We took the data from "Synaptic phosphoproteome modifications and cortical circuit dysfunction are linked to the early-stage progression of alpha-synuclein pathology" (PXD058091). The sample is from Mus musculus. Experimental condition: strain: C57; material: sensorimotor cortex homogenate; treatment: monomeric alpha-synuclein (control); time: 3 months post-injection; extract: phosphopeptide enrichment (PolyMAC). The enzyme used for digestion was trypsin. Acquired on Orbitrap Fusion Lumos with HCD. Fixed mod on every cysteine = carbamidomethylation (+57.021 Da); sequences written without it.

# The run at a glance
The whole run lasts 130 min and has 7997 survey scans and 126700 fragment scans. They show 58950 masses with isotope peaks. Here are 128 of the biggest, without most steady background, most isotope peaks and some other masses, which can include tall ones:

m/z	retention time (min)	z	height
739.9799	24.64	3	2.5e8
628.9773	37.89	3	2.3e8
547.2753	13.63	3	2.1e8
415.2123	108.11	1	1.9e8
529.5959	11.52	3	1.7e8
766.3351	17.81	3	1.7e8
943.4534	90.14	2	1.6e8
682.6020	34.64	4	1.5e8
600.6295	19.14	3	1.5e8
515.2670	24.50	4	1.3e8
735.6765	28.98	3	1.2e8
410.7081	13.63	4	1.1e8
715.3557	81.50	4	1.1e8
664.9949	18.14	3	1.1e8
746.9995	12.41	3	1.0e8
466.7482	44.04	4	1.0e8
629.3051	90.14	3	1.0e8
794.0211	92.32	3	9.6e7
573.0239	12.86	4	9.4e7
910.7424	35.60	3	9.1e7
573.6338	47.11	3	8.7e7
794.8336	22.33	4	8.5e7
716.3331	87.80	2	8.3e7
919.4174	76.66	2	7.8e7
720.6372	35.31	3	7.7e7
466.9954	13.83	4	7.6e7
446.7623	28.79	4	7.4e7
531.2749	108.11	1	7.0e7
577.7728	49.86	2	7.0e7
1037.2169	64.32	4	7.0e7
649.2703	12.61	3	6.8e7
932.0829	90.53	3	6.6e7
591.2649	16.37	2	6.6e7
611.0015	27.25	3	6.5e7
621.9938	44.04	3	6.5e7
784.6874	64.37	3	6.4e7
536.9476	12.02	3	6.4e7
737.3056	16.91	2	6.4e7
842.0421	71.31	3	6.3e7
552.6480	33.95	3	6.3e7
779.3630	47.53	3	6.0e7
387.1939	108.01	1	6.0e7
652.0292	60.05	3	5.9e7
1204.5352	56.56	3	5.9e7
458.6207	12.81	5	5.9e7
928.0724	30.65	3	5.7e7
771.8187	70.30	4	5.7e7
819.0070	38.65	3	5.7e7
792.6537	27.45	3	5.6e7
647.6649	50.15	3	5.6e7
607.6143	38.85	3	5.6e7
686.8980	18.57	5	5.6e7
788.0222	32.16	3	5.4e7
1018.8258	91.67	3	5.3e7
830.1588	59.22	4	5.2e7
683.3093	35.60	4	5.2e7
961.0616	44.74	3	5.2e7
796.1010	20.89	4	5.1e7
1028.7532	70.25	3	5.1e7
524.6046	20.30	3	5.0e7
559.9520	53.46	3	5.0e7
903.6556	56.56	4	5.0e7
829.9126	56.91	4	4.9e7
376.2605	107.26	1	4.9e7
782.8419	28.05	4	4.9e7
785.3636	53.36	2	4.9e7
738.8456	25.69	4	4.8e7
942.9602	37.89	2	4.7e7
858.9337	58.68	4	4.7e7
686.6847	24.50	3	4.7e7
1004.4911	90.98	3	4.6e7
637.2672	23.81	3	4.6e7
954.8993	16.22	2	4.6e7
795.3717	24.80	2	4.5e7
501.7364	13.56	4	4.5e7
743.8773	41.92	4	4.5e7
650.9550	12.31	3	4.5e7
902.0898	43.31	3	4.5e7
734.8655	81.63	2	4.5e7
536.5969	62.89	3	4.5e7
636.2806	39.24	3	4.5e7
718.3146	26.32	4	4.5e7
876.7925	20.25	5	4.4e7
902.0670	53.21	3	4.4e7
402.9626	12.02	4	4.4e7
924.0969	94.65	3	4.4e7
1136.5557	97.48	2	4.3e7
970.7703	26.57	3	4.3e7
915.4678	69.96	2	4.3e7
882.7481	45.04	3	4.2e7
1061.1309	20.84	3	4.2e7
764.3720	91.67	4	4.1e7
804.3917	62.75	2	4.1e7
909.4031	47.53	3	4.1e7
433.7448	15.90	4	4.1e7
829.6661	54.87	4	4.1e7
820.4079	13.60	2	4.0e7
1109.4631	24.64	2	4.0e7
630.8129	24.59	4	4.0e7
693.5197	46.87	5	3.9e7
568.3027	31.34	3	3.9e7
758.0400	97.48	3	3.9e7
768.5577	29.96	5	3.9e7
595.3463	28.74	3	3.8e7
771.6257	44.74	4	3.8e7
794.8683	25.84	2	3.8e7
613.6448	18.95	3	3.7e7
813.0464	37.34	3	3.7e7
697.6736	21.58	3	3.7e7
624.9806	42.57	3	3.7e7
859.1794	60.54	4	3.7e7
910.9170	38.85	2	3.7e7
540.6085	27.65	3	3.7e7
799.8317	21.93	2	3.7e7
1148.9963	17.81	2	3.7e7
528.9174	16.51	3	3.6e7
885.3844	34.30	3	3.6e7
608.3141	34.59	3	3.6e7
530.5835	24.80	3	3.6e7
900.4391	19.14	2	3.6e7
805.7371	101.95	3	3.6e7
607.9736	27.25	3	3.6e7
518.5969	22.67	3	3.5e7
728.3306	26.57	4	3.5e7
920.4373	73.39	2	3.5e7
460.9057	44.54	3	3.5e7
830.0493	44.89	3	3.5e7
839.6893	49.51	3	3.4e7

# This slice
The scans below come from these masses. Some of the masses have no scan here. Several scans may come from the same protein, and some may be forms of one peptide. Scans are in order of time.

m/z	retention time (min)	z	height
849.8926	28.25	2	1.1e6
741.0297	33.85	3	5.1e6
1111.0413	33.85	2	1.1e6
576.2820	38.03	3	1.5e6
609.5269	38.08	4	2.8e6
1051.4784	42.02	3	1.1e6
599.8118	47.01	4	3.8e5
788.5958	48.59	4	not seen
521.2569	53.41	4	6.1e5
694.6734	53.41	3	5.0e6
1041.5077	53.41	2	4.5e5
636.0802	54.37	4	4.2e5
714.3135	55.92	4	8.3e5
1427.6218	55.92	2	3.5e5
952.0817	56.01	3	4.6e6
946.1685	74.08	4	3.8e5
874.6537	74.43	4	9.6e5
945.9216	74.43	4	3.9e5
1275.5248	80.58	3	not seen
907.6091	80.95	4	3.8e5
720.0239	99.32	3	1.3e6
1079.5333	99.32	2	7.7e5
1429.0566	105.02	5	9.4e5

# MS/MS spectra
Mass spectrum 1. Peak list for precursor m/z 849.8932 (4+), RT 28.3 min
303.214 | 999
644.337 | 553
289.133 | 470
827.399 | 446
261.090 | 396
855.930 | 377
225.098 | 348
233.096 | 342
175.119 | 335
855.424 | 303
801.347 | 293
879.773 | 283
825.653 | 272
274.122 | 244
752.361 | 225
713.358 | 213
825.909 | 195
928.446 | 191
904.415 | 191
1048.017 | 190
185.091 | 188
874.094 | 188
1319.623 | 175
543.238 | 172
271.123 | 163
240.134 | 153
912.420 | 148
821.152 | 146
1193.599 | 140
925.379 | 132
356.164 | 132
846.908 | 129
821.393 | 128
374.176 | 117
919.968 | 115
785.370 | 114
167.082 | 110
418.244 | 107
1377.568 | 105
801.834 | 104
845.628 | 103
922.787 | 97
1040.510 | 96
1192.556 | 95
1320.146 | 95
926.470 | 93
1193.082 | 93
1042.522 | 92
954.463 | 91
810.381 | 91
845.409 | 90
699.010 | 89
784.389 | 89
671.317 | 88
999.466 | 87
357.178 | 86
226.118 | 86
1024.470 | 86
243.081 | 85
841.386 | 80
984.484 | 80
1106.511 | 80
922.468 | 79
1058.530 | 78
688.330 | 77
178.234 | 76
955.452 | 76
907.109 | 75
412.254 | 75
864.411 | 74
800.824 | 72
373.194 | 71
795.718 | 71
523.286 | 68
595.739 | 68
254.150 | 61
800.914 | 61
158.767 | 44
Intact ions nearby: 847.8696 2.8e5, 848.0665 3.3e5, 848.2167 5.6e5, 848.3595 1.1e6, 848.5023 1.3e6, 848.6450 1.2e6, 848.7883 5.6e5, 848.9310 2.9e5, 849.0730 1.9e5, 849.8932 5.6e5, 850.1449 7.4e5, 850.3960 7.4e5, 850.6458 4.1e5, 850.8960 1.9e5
Assigned peaks:
y1 +R	175.119
y2 +K	303.214
y3 +D	418.244
y5 +PE	644.337
y7 +NS(ph)	925.379
y15++	904.415
y25+++	912.420
b2 +EM	261.090
b3 +L	374.176
y6-H3PO4	713.358
y7-H3PO4	827.399
y8-H3PO4	926.470
y9-H3PO4	1040.510
y15-H3PO4++	855.424
y17-NH3++	1024.470
y19-H3PO4++	1048.017
b2-H2O	243.081
b3-H2O	356.164
a2	233.096
p-NH3++++	845.628
internal PS-H2O	167.082
internal PS	185.091
internal PGV	254.150
internal LC	274.122
internal CK	289.133
internal KPSV	412.254
internal PGVSSD	543.238
y15-H3PO4++ isotope	855.930
Interpretation: EMLCKPGVSSDGAEKPSVKEENVNS(ph)PEDKR
Probability: 99%
From: Transcriptional regulator ATRX (Atrx, Q61687)

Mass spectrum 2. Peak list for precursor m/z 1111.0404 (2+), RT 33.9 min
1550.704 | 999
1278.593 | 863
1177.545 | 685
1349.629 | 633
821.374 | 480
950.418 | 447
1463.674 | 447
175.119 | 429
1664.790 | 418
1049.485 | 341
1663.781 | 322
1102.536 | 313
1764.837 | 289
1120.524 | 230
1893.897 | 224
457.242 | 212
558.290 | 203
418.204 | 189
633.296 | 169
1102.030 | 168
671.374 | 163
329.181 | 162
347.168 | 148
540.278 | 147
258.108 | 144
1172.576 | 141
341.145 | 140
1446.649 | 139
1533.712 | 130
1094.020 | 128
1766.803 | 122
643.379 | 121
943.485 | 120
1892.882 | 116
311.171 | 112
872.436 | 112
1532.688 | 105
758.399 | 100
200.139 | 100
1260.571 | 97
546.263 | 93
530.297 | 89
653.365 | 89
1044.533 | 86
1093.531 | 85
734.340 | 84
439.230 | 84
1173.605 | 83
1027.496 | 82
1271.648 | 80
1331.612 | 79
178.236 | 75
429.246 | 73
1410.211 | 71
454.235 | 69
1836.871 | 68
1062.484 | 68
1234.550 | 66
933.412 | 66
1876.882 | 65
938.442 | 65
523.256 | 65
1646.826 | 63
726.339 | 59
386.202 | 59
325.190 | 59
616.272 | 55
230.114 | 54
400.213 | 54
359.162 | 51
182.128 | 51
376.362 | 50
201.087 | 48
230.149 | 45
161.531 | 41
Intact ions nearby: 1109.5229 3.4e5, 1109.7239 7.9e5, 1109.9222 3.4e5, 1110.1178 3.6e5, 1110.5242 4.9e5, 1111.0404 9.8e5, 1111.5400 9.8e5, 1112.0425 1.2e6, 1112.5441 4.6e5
Assigned peaks:
y1 +R	175.119
y3 +GD	347.168
y4 +A	418.204
y5 +Q	546.263
y6 +S	633.296
y7 +T	734.340
y8 +S	821.374
y9 +E	950.418
y10 +V	1049.485
y11 +A	1120.524
y12 +G	1177.545
y13 +T	1278.593
y14 +A	1349.629
y15 +N	1463.674
y16 +S	1550.704
y17 +L	1663.781
y18 +T	1764.837
y20 +GA	1892.882
b2 +KA	200.139
b3 +E	329.181
b4 +G	386.202
b5 +A	457.242
b6 +T	558.290
b7 +L	671.374
b8 +S	758.399
b10 +NA	943.485
b11 +T	1044.533
b14 +GAV	1271.648
y6-NH3	616.272
y13-H2O	1260.571
y14-H2O	1331.612
y15-NH3	1446.649
y16-H2O	1532.688
y20-NH3++	938.442
b2-H2O	182.128
b3-H2O	311.171
b5-H2O	439.230
b6-H2O	540.278
b7-H2O	653.365
b11-NH3	1027.496
a5	429.246
a6	530.297
a7	643.379
p-H2O++	1102.030
internal AE	201.087
internal GAT	230.114
internal AEG	258.108
p-H2O++ isotope	1102.536
y17 isotope	1664.790
y20 isotope	1893.897
Interpretation: KAEGATLSNATGAVESTSQAGDR
Probability: 99%
From: Protein kinase C and casein kinase substrate in neurons protein 1 (Pacsin1, Q61644)

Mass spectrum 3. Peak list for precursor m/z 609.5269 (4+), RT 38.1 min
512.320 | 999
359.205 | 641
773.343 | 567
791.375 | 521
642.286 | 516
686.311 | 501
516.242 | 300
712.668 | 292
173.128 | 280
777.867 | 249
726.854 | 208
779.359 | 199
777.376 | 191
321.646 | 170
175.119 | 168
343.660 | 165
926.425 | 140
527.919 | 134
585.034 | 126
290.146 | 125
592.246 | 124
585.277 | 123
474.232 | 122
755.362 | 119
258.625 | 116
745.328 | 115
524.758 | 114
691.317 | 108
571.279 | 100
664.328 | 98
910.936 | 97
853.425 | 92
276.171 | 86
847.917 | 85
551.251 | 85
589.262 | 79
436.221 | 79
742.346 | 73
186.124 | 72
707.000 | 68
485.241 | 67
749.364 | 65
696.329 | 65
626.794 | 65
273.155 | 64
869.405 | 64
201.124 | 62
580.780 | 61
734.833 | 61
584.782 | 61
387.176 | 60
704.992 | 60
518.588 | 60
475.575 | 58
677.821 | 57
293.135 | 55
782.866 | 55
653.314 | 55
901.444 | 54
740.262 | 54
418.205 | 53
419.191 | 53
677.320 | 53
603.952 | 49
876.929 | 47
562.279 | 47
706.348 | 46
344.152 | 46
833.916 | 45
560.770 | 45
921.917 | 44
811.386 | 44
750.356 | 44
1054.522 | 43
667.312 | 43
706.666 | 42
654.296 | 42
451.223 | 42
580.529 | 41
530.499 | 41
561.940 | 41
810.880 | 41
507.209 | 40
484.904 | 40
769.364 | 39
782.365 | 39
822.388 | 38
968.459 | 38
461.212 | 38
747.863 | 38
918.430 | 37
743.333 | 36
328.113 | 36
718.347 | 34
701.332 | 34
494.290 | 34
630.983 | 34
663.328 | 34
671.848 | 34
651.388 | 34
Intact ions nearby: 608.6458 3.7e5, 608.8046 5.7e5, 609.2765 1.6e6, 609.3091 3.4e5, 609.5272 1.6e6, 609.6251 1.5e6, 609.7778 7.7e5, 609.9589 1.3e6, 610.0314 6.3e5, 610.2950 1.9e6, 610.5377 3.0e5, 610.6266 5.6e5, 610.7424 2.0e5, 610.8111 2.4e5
Assigned peaks:
y1 +R	175.119
y2 +D	290.146
y3 +E	419.191
y4 +P	516.242
y4++	258.625
y6 +GS(ph)	740.262
y18+++	745.328
b2 +SL	201.124
b7	853.425
b8 +D	968.459
b12++	726.854
b12+++	484.904
b13++ +E	791.375
b13+++	527.919
b14++ +L	847.917
y5-H3PO4++	293.135
y6-H3PO4	642.286
y6-H3PO4++	321.646
y7-H3PO4	755.362
y13-H3PO4++	742.346
y16-H3PO4++	921.917
b12-NH3++	718.347
b13-H2O++	782.365
b13-NH3++	782.866
b16-H3PO4++	910.936
a2	173.128
p-H3PO4++++	584.782
b12+++ isotope	485.241
p-H3PO4++++ isotope	585.034
Interpretation: SLHRPFDDREAQELGS(ph)PEDR at M+1
Probability: 90%
From: Rho guanine nucleotide exchange factor 2 (Arhgef2, Q60875)
Further peaks fit a co-eluting peptide: SGKYDLDFKSPDDPSR [z=3] - b3 273.155, y3 359.205, b4 436.221, y4 474.232, y5 589.262, b6 664.328, y6 686.311, y7 773.343, b7 779.359, y8 901.444, b8 926.425, b9 1054.522

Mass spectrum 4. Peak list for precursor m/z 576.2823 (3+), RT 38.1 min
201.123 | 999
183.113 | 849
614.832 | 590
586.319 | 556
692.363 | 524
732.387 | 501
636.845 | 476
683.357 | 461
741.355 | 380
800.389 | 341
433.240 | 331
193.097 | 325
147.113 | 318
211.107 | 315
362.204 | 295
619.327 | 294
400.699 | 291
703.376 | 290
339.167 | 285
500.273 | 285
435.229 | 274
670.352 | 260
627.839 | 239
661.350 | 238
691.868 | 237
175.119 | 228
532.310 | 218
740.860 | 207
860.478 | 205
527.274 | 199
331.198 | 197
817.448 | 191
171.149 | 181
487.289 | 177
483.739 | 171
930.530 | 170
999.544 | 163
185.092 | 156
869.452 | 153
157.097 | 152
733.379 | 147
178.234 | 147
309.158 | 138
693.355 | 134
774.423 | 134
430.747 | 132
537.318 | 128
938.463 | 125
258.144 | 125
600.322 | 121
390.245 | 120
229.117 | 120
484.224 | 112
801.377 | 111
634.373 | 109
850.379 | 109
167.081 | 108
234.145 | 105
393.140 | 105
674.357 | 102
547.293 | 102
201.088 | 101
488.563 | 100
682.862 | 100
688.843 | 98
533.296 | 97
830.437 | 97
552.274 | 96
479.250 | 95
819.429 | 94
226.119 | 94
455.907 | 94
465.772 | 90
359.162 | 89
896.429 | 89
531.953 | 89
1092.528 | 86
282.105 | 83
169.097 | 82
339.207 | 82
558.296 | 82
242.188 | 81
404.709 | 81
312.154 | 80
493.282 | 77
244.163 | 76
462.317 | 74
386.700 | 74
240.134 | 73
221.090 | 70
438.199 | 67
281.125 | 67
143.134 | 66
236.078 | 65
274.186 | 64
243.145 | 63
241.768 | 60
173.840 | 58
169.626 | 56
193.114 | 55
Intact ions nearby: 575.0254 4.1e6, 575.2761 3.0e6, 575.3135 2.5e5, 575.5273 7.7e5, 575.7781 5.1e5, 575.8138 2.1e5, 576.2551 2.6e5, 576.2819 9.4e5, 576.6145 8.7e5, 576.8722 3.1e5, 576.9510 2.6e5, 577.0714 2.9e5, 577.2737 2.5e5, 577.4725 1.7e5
Assigned peaks:
y1 +K	147.113
y3 +SQ	362.204
y4 +A	433.240
y5 +V	532.310
y6 +E	661.350
y7 +A	732.387
y8 +K	860.478
y8++	430.747
y9++ +L	487.289
b2 +EV	229.117
y2-NH3	258.144
y11-H3PO4++	586.319
y12-H3PO4++	636.845
y13-H2O++	740.860
y13-NH3++	741.355
b2-H2O	211.107
b3-H2O	339.167
a2	201.123
Interpretation: EVQTS(ph)ELKAEVASQK
Probability: 95%
From: Band 4.1-like protein 2 (Epb41l2, O70318)

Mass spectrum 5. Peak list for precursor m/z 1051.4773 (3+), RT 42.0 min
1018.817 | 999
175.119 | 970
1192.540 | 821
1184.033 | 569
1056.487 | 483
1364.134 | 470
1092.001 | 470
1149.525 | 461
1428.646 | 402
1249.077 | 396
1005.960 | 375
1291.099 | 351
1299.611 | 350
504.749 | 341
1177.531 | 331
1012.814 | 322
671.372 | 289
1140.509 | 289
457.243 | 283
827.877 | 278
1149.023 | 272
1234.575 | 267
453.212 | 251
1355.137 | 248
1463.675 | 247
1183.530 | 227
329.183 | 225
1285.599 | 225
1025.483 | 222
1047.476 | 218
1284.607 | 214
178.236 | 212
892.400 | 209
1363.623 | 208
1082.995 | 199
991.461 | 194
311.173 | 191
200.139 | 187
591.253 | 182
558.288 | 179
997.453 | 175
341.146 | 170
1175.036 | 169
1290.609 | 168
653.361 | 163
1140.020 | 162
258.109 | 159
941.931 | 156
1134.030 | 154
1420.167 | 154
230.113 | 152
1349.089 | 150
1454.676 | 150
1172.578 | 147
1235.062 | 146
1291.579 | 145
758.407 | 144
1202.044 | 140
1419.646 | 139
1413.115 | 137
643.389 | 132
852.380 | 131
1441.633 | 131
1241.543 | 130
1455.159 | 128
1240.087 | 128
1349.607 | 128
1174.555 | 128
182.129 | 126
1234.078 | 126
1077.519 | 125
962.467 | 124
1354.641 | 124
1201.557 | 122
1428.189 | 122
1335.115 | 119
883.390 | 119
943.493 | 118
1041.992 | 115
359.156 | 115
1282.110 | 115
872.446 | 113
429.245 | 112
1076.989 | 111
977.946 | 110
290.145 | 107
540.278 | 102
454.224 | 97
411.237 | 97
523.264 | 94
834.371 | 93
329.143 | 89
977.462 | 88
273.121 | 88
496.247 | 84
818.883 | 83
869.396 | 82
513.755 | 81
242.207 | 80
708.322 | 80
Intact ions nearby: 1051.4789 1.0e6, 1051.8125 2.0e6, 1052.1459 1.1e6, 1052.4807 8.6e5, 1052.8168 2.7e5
Assigned peaks:
y1 +R	175.119
y2 +D	290.145
y3 +Y	453.212
y24++	1241.543
b2 +KA	200.139
b3 +E	329.183
b5 +GA	457.243
b6 +T	558.288
b7 +L	671.372
b8 +S	758.407
b9 +N	872.446
b10 +A	943.493
b13 +TGA	1172.578
y2-NH3	273.121
y6-H3PO4	708.322
y8-H3PO4	852.380
y9-H3PO4++	504.749
y16-H3PO4++	827.877
y17-H3PO4++	892.400
y18-H3PO4++	941.931
y19-H3PO4++	977.462
y20-H3PO4++	1005.960
y21-H3PO4++	1056.487
y22-H3PO4++	1092.001
y23-H3PO4++	1149.023
y24-H3PO4++	1192.540
y25-H3PO4++	1249.077
y26-H3PO4++	1299.611
y27-H3PO4++	1335.115
y28-H3PO4++	1363.623
y30-H3PO4++	1463.675
b2-H2O	182.129
b3-H2O	311.173
b6-H2O	540.278
b7-H2O	653.361
b11-H2O++	513.755
a5	429.245
p-H3PO4+++	1018.817
internal GAT	230.113
internal AEG	258.109
internal AEGA	329.143
internal EGAT	359.156
y23-H3PO4++ isotope	1149.525
y28-H3PO4++ isotope	1364.134
Interpretation: KAEGATLSNATGAVESTSQAGDRGSVSS(ph)YDR
Probability: 40%
Alternative assignments: KAEGATLSNATGAVESTSQAGDRGSVS(ph)SYDR, 40%; KAEGATLSNATGAVESTSQAGDRGS(ph)VSSYDR, 5%
From: Protein kinase C and casein kinase substrate in neurons protein 1 (Pacsin1, Q61644)

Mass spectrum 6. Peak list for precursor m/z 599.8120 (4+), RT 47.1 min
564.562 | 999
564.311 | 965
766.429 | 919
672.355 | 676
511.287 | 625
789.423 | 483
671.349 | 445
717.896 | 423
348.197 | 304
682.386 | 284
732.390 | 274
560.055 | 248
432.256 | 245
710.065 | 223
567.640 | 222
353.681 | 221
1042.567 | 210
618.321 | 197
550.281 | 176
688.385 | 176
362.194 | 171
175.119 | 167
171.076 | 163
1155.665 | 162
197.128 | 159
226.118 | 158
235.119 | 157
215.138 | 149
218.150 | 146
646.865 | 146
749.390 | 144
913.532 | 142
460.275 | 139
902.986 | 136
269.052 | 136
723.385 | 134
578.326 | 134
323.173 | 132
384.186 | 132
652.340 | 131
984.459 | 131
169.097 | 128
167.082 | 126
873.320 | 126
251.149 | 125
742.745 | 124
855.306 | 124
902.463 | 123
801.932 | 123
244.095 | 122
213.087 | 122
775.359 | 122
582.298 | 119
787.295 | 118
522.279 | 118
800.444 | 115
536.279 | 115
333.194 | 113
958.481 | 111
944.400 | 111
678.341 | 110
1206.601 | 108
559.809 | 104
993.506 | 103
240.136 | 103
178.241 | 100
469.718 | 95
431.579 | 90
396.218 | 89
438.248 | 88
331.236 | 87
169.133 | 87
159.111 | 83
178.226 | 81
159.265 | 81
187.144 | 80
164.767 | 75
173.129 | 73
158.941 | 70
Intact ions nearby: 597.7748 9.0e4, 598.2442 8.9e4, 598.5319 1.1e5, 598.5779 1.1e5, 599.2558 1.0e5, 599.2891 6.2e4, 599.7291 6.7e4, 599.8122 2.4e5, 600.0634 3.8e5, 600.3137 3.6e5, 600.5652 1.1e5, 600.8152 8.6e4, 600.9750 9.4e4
Assigned peaks:
y2 +AK	218.150
y3 +L	331.236
y4 +E	460.275
y6 +PD	672.355
y7 +K	800.444
y8 +I	913.532
y9 +E	1042.567
y9+++	348.197
y10 +L	1155.665
y10++	578.326
y11++ +H	646.865
y11+++	431.579
y12++ +A	682.386
y13++ +A	717.896
y14++ +P	766.429
y14+++	511.287
y15++ +A	801.932
y20+++	710.065
b2 +TS(ph)	269.052
b2-H3PO4	171.076
b17-H2O++	902.463
internal APA	240.136
Interpretation: TS(ph)PVKSNAPAAHLEIKPDELAK
Probability: 90%
Alternative assignments: T(ph)SPVKSNAPAAHLEIKPDELAK, 5%
From: SPATS2-like protein (Spats2l, Q91WJ7)

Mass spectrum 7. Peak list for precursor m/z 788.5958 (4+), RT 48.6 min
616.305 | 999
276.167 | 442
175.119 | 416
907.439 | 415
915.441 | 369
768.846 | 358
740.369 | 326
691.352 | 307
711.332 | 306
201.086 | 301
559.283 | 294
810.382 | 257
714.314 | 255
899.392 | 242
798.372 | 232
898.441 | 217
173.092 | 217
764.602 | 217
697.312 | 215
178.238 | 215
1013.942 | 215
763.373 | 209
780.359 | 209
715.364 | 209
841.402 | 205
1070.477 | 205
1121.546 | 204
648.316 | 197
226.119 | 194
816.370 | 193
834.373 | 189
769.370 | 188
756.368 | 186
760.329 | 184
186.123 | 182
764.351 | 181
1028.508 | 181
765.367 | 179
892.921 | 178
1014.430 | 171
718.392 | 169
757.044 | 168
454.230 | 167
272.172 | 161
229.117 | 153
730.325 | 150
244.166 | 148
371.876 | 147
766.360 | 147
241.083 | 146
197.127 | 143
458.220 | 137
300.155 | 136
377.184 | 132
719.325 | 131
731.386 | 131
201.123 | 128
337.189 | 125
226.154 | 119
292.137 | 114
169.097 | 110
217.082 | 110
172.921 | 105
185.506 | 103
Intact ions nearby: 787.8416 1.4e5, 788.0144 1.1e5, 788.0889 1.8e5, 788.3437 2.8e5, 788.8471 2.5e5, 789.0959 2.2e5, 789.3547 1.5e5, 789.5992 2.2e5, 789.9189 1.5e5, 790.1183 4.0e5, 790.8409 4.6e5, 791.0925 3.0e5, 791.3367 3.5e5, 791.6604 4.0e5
Assigned peaks:
y1 +R	175.119
y2 +T	276.167
y5 +PGE	559.283
y6 +G	616.305
y7++ +H	377.184
y8 +G	810.382
y9 +P	907.439
y9++	454.230
y14++	760.329
b2 +AE	201.086
b3 +V	300.155
b8	816.370
b9 +V	915.441
b9++	458.220
b10 +I	1028.508
b6-NH3++	292.137
b7-H2O	711.332
b8-H2O	798.372
a2	173.092
Interpretation: AEVGKDESVITEEMNGKEMS(ph)PGHGPGETR
Probability: 85%
From: Band 4.1-like protein 2 (Epb41l2, O70318)

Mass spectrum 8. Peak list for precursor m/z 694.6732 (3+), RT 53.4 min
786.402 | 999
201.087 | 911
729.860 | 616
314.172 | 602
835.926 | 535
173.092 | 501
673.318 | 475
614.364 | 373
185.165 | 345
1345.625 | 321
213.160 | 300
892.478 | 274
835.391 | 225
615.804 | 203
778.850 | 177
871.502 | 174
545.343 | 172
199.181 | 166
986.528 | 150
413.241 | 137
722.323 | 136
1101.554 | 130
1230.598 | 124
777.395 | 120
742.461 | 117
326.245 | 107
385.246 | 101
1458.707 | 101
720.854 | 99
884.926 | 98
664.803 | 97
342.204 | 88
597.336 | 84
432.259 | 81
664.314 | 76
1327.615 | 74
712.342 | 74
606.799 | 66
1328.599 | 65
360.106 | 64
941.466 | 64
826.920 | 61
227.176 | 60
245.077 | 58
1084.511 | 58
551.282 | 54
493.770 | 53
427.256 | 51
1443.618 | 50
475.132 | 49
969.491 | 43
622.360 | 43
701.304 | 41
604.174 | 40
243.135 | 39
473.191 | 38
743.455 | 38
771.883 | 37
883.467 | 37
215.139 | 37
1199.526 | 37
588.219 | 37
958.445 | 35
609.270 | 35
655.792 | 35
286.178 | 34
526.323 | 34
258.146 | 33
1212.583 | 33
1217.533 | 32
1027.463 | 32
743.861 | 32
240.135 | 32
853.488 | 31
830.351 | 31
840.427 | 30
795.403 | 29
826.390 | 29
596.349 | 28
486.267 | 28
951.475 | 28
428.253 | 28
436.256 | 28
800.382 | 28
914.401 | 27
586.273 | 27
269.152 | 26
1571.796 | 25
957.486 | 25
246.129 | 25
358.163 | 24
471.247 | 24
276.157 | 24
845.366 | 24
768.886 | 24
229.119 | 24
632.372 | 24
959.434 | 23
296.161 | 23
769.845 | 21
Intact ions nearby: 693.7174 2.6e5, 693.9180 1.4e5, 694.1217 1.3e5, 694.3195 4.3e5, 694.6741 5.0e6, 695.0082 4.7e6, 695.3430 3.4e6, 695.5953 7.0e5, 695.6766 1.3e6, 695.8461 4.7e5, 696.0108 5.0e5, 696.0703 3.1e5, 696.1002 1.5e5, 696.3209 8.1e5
Assigned peaks:
y2 +EK	276.157
y3 +R	432.259
y4 +L	545.343
y5 +S(ph)	712.342
y6 +K	840.427
y7 +E	969.491
y8 +D	1084.511
y9 +D	1199.526
y10 +E	1328.599
y10++	664.803
y11 +D	1443.618
y12++ +I	778.850
y13++ +L	835.391
y14++ +V	884.926
y15++ +L	941.466
b2 +AE	201.087
b3 +L	314.172
b4 +V	413.241
b5 +L	526.323
b8 +IDE	883.467
y2-H2O	258.146
y5-H3PO4	614.364
y6-H3PO4	742.461
y7-H3PO4	871.502
y7-H2O	951.475
y7-H3PO4++	436.256
y8-H3PO4	986.528
y8-H3PO4++	493.770
y9-H3PO4	1101.554
y9-H3PO4++	551.282
y10-H3PO4	1230.598
y10-H3PO4++	615.804
y10-H2O++	655.792
y11-H3PO4	1345.625
y11-H3PO4++	673.318
y12-H3PO4	1458.707
y12-H3PO4++	729.860
y12-H2O++	769.845
y13-H3PO4	1571.796
y13-H3PO4++	786.402
y13-H2O++	826.390
y14-H3PO4++	835.926
y15-H3PO4++	892.478
b3-H2O	296.161
b16-H2O++	959.434
a2	173.092
a3	286.178
a4	385.246
internal LV-CO	185.165
internal LI-CO	199.181
internal LV	213.160
internal EL-CO	215.139
internal LI	227.176
internal ID	229.119
internal EL	243.135
internal DE	245.077
internal LVL	326.245
internal ELV	342.204
internal IDE	358.163
internal DED	360.106
internal LIDE	471.247
internal IDED	473.191
internal DEDD	475.132
Interpretation: AELVLIDEDDEKS(ph)LREK
Probability: 99%
From: Isoform 7 of PALM2-AKAP2 fusion protein (Pakap, O54931-7)

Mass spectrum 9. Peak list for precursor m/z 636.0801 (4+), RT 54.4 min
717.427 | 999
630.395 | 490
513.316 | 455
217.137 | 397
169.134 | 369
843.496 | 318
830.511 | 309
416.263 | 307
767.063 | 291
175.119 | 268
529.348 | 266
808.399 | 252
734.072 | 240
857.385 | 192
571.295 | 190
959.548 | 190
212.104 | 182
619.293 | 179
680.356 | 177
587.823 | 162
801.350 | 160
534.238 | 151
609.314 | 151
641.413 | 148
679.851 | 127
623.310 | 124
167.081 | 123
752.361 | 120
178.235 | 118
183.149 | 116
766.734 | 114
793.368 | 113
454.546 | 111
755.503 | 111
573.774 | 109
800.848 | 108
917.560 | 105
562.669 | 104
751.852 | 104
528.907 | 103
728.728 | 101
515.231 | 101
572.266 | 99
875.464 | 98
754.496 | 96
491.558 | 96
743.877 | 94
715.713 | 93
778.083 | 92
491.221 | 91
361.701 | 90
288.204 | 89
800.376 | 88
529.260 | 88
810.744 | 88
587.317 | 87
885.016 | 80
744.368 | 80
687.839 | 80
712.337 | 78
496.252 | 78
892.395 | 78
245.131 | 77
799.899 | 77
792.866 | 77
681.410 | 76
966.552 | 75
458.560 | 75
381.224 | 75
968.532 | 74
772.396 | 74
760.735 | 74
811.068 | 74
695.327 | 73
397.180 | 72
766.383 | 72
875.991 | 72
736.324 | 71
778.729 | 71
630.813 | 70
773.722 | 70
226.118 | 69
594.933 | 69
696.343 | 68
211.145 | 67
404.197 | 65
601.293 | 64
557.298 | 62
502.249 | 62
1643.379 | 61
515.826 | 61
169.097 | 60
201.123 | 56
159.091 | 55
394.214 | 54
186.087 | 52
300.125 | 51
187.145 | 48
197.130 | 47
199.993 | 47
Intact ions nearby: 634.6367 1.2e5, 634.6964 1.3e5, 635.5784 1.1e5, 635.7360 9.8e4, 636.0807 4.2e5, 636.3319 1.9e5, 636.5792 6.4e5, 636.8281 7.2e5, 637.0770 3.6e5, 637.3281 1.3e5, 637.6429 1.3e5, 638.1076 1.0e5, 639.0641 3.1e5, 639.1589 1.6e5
Assigned peaks:
y1 +R	175.119
y3 +IQ	416.263
y4 +P	513.316
y5 +K	641.413
y6 +L	754.496
y7 +Y	917.560
y8++ +L	515.826
b2 +IM	245.131
a2	217.137
Interpretation: IMGPNYT(ph)PGKKEDLYLKPIQR
Probability: 55%
Alternative assignments: IMGPNY(ph)TPGKKEDLYLKPIQR, 30%
From: Elongation factor 2 (Eef2, P58252)

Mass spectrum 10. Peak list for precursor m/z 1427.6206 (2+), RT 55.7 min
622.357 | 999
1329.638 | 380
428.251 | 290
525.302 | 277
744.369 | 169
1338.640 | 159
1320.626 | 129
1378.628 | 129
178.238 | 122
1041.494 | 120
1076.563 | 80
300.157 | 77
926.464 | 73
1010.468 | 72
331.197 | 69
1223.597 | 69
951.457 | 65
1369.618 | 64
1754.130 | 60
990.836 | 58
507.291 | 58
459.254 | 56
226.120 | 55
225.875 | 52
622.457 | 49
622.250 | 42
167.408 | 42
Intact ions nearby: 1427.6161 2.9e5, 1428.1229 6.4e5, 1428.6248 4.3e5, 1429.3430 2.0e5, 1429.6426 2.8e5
Assigned peaks:
y3 +PSK	331.197
y4 +P	428.251
y5 +P	525.302
y6 +P	622.357
y11	1076.563
y13 +ED	1320.626
b6	744.369
y5-H2O	507.291
b8-H3PO4	926.464
b9-H3PO4	1041.494
p-H3PO4++	1378.628
internal QP	226.120
Interpretation: FPVREDLS(ph)DVT(ph)DEDTGPAQPPPPSK
Probability: 85%
From: Rab-like protein 6 (Rabl6, Q5U3K5)

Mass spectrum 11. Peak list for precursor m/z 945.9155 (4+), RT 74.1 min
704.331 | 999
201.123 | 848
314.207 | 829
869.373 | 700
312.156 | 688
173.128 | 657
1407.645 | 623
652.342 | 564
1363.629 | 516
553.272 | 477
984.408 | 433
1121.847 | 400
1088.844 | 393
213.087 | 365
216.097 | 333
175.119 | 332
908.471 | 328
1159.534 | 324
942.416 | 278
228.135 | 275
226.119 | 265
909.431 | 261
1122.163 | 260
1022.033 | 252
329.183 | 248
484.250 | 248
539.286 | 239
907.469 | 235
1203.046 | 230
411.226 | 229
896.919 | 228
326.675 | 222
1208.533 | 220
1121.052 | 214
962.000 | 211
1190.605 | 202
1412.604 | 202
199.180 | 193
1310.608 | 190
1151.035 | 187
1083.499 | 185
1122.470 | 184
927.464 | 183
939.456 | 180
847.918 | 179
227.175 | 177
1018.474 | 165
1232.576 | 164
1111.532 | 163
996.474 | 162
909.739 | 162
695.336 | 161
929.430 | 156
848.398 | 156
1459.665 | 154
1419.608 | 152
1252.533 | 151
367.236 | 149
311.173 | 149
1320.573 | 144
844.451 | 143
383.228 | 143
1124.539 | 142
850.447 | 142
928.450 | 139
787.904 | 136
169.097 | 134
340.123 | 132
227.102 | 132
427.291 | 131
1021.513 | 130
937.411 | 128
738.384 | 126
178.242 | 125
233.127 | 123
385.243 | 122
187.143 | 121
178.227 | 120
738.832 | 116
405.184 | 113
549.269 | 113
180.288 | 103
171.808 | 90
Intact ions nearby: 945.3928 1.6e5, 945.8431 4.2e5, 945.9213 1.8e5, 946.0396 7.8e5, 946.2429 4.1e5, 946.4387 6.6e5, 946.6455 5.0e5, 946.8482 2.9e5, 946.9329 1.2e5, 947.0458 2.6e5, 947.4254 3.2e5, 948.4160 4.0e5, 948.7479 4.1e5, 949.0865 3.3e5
Assigned peaks:
y1 +R	175.119
y4 +PPD	484.250
y6 +PA	652.342
y6++	326.675
y8 +PT	850.447
y9 +G	907.469
y11 +PW	1190.605
y13++ +RE	738.384
y14++ +V	787.904
y15++ +L	844.451
y16++ +Q	908.471
y18++ +PE	1021.513
a2	187.143
Interpretation: TLKES(ph)DSAEGDETES(ph)PEQLVREPWGPTPAPPDR
Probability: 30%
Alternative assignments: T(ph)LKESDSAEGDETES(ph)PEQLVREPWGPTPAPPDR, 25%; TLKESDS(ph)AEGDETES(ph)PEQLVREPWGPTPAPPDR, 15%
From: DENN domain containing 1A (Dennd1a, A2ALU3), if the peptide is right

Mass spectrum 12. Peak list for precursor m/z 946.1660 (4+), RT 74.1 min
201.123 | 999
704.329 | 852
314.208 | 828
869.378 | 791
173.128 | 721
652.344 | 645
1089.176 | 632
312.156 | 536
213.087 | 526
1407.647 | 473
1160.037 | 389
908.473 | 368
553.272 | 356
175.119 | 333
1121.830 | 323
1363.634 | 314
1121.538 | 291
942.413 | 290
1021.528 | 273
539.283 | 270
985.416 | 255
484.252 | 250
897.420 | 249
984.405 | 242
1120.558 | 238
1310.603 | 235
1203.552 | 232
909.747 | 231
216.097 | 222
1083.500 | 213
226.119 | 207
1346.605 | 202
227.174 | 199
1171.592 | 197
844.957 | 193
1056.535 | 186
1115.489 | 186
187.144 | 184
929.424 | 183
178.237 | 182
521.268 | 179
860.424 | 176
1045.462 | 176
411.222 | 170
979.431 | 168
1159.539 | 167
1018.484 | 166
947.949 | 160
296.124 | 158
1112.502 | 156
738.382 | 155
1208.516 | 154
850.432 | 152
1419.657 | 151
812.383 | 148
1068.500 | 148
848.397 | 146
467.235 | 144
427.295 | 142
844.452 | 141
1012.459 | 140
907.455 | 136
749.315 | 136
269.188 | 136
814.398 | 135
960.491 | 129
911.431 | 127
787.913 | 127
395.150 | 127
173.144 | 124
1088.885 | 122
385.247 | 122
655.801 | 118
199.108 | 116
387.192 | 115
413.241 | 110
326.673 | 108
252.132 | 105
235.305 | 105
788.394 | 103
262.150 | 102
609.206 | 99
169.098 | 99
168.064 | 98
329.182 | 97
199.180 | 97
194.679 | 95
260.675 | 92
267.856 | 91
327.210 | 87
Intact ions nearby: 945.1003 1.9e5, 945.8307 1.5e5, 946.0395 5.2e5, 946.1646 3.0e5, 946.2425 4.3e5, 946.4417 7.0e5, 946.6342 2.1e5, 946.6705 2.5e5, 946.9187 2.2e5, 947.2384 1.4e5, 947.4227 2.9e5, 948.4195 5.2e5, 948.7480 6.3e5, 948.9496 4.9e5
Assigned peaks:
y1 +R	175.119
y3 +PD	387.192
y4 +P	484.252
y6 +PA	652.344
y6++	326.673
y8 +PT	850.432
y9 +G	907.455
y13++	738.382
y14++ +V	787.913
y15++ +L	844.452
y16++ +Q	908.473
y18++ +PE	1021.528
y20-H3PO4++	1120.558
b8-H3PO4	814.398
b11-H3PO4	1115.489
a2	187.144
y15++ isotope	844.957
Interpretation: TLKES(ph)DSAEGDETES(ph)PEQLVREPWGPTPAPPDR at M+1
Probability: 40%
Alternative assignments: T(ph)LKESDSAEGDETES(ph)PEQLVREPWGPTPAPPDR at M+1, 25%; TLKESDS(ph)AEGDETES(ph)PEQLVREPWGPTPAPPDR at M+1, 20%
From: DENN domain containing 1A (Dennd1a, A2ALU3)

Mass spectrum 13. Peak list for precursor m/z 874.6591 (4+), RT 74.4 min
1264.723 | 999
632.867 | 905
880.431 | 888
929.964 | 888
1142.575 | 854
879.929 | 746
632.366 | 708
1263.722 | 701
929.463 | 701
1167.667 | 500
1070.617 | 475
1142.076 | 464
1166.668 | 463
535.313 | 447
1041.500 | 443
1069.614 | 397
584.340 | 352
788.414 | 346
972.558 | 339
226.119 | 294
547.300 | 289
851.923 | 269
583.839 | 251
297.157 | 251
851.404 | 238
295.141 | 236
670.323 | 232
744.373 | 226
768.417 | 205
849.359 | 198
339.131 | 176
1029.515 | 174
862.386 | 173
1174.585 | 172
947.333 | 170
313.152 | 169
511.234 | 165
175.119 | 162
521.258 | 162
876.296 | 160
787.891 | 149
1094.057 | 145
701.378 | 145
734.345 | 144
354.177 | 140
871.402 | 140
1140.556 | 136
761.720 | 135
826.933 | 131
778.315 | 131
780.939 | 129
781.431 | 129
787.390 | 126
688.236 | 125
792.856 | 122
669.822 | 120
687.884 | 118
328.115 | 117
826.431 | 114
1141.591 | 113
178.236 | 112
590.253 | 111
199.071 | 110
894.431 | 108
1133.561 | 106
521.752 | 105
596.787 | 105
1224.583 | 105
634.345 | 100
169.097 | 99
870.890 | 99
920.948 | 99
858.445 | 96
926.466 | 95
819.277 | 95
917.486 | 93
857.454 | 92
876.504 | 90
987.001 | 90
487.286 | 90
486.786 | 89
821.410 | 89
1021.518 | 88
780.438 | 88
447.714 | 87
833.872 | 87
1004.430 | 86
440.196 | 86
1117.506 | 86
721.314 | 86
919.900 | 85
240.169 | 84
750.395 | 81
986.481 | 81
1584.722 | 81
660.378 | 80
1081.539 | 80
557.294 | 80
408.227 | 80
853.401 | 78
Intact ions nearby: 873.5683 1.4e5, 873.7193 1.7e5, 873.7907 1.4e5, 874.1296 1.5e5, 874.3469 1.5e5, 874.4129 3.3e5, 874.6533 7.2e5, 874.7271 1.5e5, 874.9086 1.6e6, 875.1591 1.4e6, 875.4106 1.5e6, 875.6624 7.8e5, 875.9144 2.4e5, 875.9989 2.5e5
Compared with scan 10, this peptide measures about 641.38 Da heavier. Recurring here: that scan's b6. Shifted by that mass: scan 10's y3 to 972.558 (y9 here), y4 to 1069.614 (y10 here), y5 to 1166.668 (y11 here), y6 to 1263.722 (y12 here).
Assigned peaks:
y1 +R	175.119
y5	547.300
y6 +L	660.378
y9 +PSK	972.558
y9++	486.786
y10 +P	1069.614
y10++	535.313
y11 +P	1166.668
y11++	583.839
y12 +P	1263.722
y12++	632.366
y15++ +PAQ	780.438
b6	744.373
b7 +L	857.454
y13-NH3++	687.884
b8-H3PO4	926.466
b9-H3PO4	1041.500
b9-H3PO4++	521.258
internal GPA	226.119
internal PAQ	297.157
internal GPAQ	354.177
y9++ isotope	487.286
y11++ isotope	584.340
y12++ isotope	632.867
y15++ isotope	780.939
y10 isotope	1070.617
y11 isotope	1167.667
y12 isotope	1264.723
Interpretation: FPVREDLS(ph)DVTDEDT(ph)GPAQPPPPSKLPGAFR
Probability: 55%
Alternative assignments: FPVREDLS(ph)DVT(ph)DEDTGPAQPPPPSKLPGAFR, 30%
From: Rab-like protein 6 (Rabl6, Q5U3K5)

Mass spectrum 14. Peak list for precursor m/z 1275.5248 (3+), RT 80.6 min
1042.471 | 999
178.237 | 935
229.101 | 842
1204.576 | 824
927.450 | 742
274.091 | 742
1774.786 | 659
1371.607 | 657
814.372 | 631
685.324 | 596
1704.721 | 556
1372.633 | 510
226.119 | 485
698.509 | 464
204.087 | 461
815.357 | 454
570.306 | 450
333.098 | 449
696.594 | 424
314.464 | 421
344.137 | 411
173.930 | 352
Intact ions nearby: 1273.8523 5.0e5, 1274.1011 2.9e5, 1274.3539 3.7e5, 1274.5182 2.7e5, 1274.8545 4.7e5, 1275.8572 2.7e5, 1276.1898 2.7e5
Assigned peaks:
y5	570.306
y6 +D	685.324
y7 +E	814.372
y8 +I	927.450
y9 +D	1042.471
y12 +DDV	1371.607
y16	1774.786
y14-NH3++	815.357
Interpretation: GPQQDS(ph)DSDDGEALGGNPMVAGFQDDVDIEDQTHGK
Probability: 30%
Alternative assignments: GPQQDSDS(ph)DDGEALGGNPMVAGFQDDVDIEDQTHGK, 30%
From: Rab-like protein 6 (Rabl6, Q5U3K5), if the peptide is right

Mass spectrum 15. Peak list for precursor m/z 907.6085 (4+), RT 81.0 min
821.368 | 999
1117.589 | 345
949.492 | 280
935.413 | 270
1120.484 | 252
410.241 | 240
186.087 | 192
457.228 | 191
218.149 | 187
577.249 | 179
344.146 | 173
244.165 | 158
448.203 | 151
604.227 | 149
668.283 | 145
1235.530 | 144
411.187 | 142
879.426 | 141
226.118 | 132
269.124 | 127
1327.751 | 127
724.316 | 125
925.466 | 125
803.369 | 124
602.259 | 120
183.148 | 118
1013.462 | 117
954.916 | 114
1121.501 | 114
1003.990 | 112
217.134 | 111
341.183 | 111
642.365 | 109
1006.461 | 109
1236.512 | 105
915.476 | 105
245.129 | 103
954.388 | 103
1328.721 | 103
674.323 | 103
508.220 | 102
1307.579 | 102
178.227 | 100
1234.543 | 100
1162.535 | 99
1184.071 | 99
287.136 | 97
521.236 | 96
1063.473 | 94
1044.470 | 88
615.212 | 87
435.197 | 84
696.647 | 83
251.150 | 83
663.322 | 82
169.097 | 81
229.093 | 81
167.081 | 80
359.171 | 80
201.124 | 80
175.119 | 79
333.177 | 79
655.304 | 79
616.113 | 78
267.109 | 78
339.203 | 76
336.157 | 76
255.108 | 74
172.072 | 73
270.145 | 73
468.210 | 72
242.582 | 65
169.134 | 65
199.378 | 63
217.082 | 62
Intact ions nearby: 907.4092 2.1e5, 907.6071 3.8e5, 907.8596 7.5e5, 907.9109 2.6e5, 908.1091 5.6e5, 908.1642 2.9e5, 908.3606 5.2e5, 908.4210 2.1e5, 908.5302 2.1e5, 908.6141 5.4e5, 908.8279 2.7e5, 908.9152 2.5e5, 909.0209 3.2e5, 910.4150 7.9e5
Assigned peaks:
y2 +AK	218.149
y3 +D	333.177
y4 +D	448.203
y5 +E	577.249
y6 +F	724.316
y7 +P	821.368
y7++	411.187
y8 +N	935.413
y8++	468.210
y9 +A	1006.461
y10 +G	1063.473
y11 +G	1120.484
y12 +N	1234.543
b2 +GQ	186.087
b3 +T	287.136
b5 +YA	521.236
y2-NH3	201.124
y7-H2O	803.369
b3-H2O	269.124
internal GGN	229.093
internal TYA	336.157
internal NPF	359.171
internal PFGGNE	602.259
internal PFEDD	604.227
Interpretation: GQTYATEWS(ph)DDESGNPFGGNEANGGANPFEDDAK
Probability: 40%
Alternative assignments: GQTYATEWSDDES(ph)GNPFGGNEANGGANPFEDDAK, 30%; GQTYAT(ph)EWSDDESGNPFGGNEANGGANPFEDDAK, 20%
From: Protein kinase C and casein kinase substrate in neurons protein 1 (Pacsin1, Q61644)

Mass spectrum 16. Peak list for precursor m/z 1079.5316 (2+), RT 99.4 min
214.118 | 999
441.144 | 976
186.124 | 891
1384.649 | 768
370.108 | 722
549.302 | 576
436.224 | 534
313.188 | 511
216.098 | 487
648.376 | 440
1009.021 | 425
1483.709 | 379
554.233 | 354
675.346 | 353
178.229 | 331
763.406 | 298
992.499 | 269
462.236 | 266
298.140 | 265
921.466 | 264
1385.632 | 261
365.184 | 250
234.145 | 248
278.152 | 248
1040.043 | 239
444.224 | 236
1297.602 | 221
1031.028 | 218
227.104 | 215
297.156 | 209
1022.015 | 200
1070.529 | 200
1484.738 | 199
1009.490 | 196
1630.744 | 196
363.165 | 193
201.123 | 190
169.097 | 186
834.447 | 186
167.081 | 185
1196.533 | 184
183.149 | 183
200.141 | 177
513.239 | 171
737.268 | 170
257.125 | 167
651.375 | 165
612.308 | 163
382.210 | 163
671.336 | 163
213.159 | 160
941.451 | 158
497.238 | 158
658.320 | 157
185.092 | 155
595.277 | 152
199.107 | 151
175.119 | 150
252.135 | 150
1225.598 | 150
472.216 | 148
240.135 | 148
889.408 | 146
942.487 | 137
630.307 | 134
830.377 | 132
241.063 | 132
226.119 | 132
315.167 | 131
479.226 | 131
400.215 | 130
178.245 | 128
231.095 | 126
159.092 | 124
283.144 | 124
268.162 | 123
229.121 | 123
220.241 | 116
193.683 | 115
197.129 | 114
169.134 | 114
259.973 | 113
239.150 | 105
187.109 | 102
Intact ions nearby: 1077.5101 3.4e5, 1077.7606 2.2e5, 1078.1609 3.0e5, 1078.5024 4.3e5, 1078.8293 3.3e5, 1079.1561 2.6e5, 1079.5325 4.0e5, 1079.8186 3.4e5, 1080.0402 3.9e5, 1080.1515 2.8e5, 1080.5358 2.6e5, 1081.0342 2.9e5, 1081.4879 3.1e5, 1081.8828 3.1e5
Assigned peaks:
y2 +SK	234.145
y3 +M	365.184
y4 +A	436.224
y5 +L	549.302
y6 +V	648.376
y7 +D	763.406
y8 +A	834.447
y9 +S	921.466
y10 +A	992.499
y13 +SMS	1297.602
y14 +S	1384.649
y15 +V	1483.709
b2 +NV	214.118
b3 +V	313.188
b4 +S	400.215
b6 +QF	675.346
b4-H2O	382.210
b6-NH3	658.320
a2	186.124
p-H2O++	1070.529
internal VSQ-H2O	297.156
internal VSQ	315.167
internal SQF	363.165
internal VSQF	462.236
Interpretation: NVVSQFVSSMSASADVLAMSK
Probability: 99%
From: Cytochrome b-c1 complex subunit Rieske, mitochondrial (Uqcrfs1, Q9CR68)

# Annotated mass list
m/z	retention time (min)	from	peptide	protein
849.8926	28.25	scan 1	EMLCKPGVSSDGAEKPSVKEENVNS(ph)PEDKR	Atrx
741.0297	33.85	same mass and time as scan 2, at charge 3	KAEGATLSNATGAVESTSQAGDR	Pacsin1
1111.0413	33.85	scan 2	KAEGATLSNATGAVESTSQAGDR	Pacsin1
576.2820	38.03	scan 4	EVQTS(ph)ELKAEVASQK	Epb41l2
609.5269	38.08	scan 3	SLHRPFDDREAQELGS(ph)PEDR at M+1	Arhgef2
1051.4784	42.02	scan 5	KAEGATLSNATGAVESTSQAGDRGSVSS(ph)YDR (site uncertain)	Pacsin1
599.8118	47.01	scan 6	TS(ph)PVKSNAPAAHLEIKPDELAK (site uncertain)	Spats2l
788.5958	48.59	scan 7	AEVGKDESVITEEMNGKEMS(ph)PGHGPGETR	Epb41l2
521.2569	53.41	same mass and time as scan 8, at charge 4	AELVLIDEDDEKS(ph)LREK	Pakap
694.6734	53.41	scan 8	AELVLIDEDDEKS(ph)LREK	Pakap
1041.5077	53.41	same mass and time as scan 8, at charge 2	AELVLIDEDDEKS(ph)LREK	Pakap
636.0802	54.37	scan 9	IMGPNYT(ph)PGKKEDLYLKPIQR (site uncertain)	Eef2
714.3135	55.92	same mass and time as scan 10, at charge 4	FPVREDLS(ph)DVT(ph)DEDTGPAQPPPPSK	Rabl6
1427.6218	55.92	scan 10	FPVREDLS(ph)DVT(ph)DEDTGPAQPPPPSK	Rabl6
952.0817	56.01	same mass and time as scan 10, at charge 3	FPVREDLS(ph)DVT(ph)DEDTGPAQPPPPSK	Rabl6
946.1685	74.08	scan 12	TLKES(ph)DSAEGDETES(ph)PEQLVREPWGPTPAPPDR at M+1 (site uncertain)	Dennd1a
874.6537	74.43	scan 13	FPVREDLS(ph)DVTDEDT(ph)GPAQPPPPSKLPGAFR (site uncertain)	Rabl6
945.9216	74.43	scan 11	TLKES(ph)DSAEGDETES(ph)PEQLVREPWGPTPAPPDR (only a guess)	Dennd1a, if the peptide is right
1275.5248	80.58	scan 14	GPQQDS(ph)DSDDGEALGGNPMVAGFQDDVDIEDQTHGK (only a guess)	Rabl6, if the peptide is right
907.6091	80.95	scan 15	GQTYATEWS(ph)DDESGNPFGGNEANGGANPFEDDAK (site uncertain)	Pacsin1
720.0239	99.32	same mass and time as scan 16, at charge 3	NVVSQFVSSMSASADVLAMSK	Uqcrfs1
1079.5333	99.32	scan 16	NVVSQFVSSMSASADVLAMSK	Uqcrfs1
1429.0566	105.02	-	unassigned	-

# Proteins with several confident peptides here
- Scans 2, 5 and 15: 3 peptides of Protein kinase C and casein kinase substrate in neurons protein 1 (Pacsin1, Q61644). These scans cover residues 319-383 of its 441 residues.
- Scans 4 and 7: 2 peptides of Band 4.1-like protein 2 (Epb41l2, O70318). These scans cover residues 189-203 and 679-707 of its 988 residues.
- Scans 10 and 13: 2 peptides of Rab-like protein 6 (Rabl6, Q5U3K5). These scans cover residues 587-617 of its 725 residues. Scan 14 may belong here too.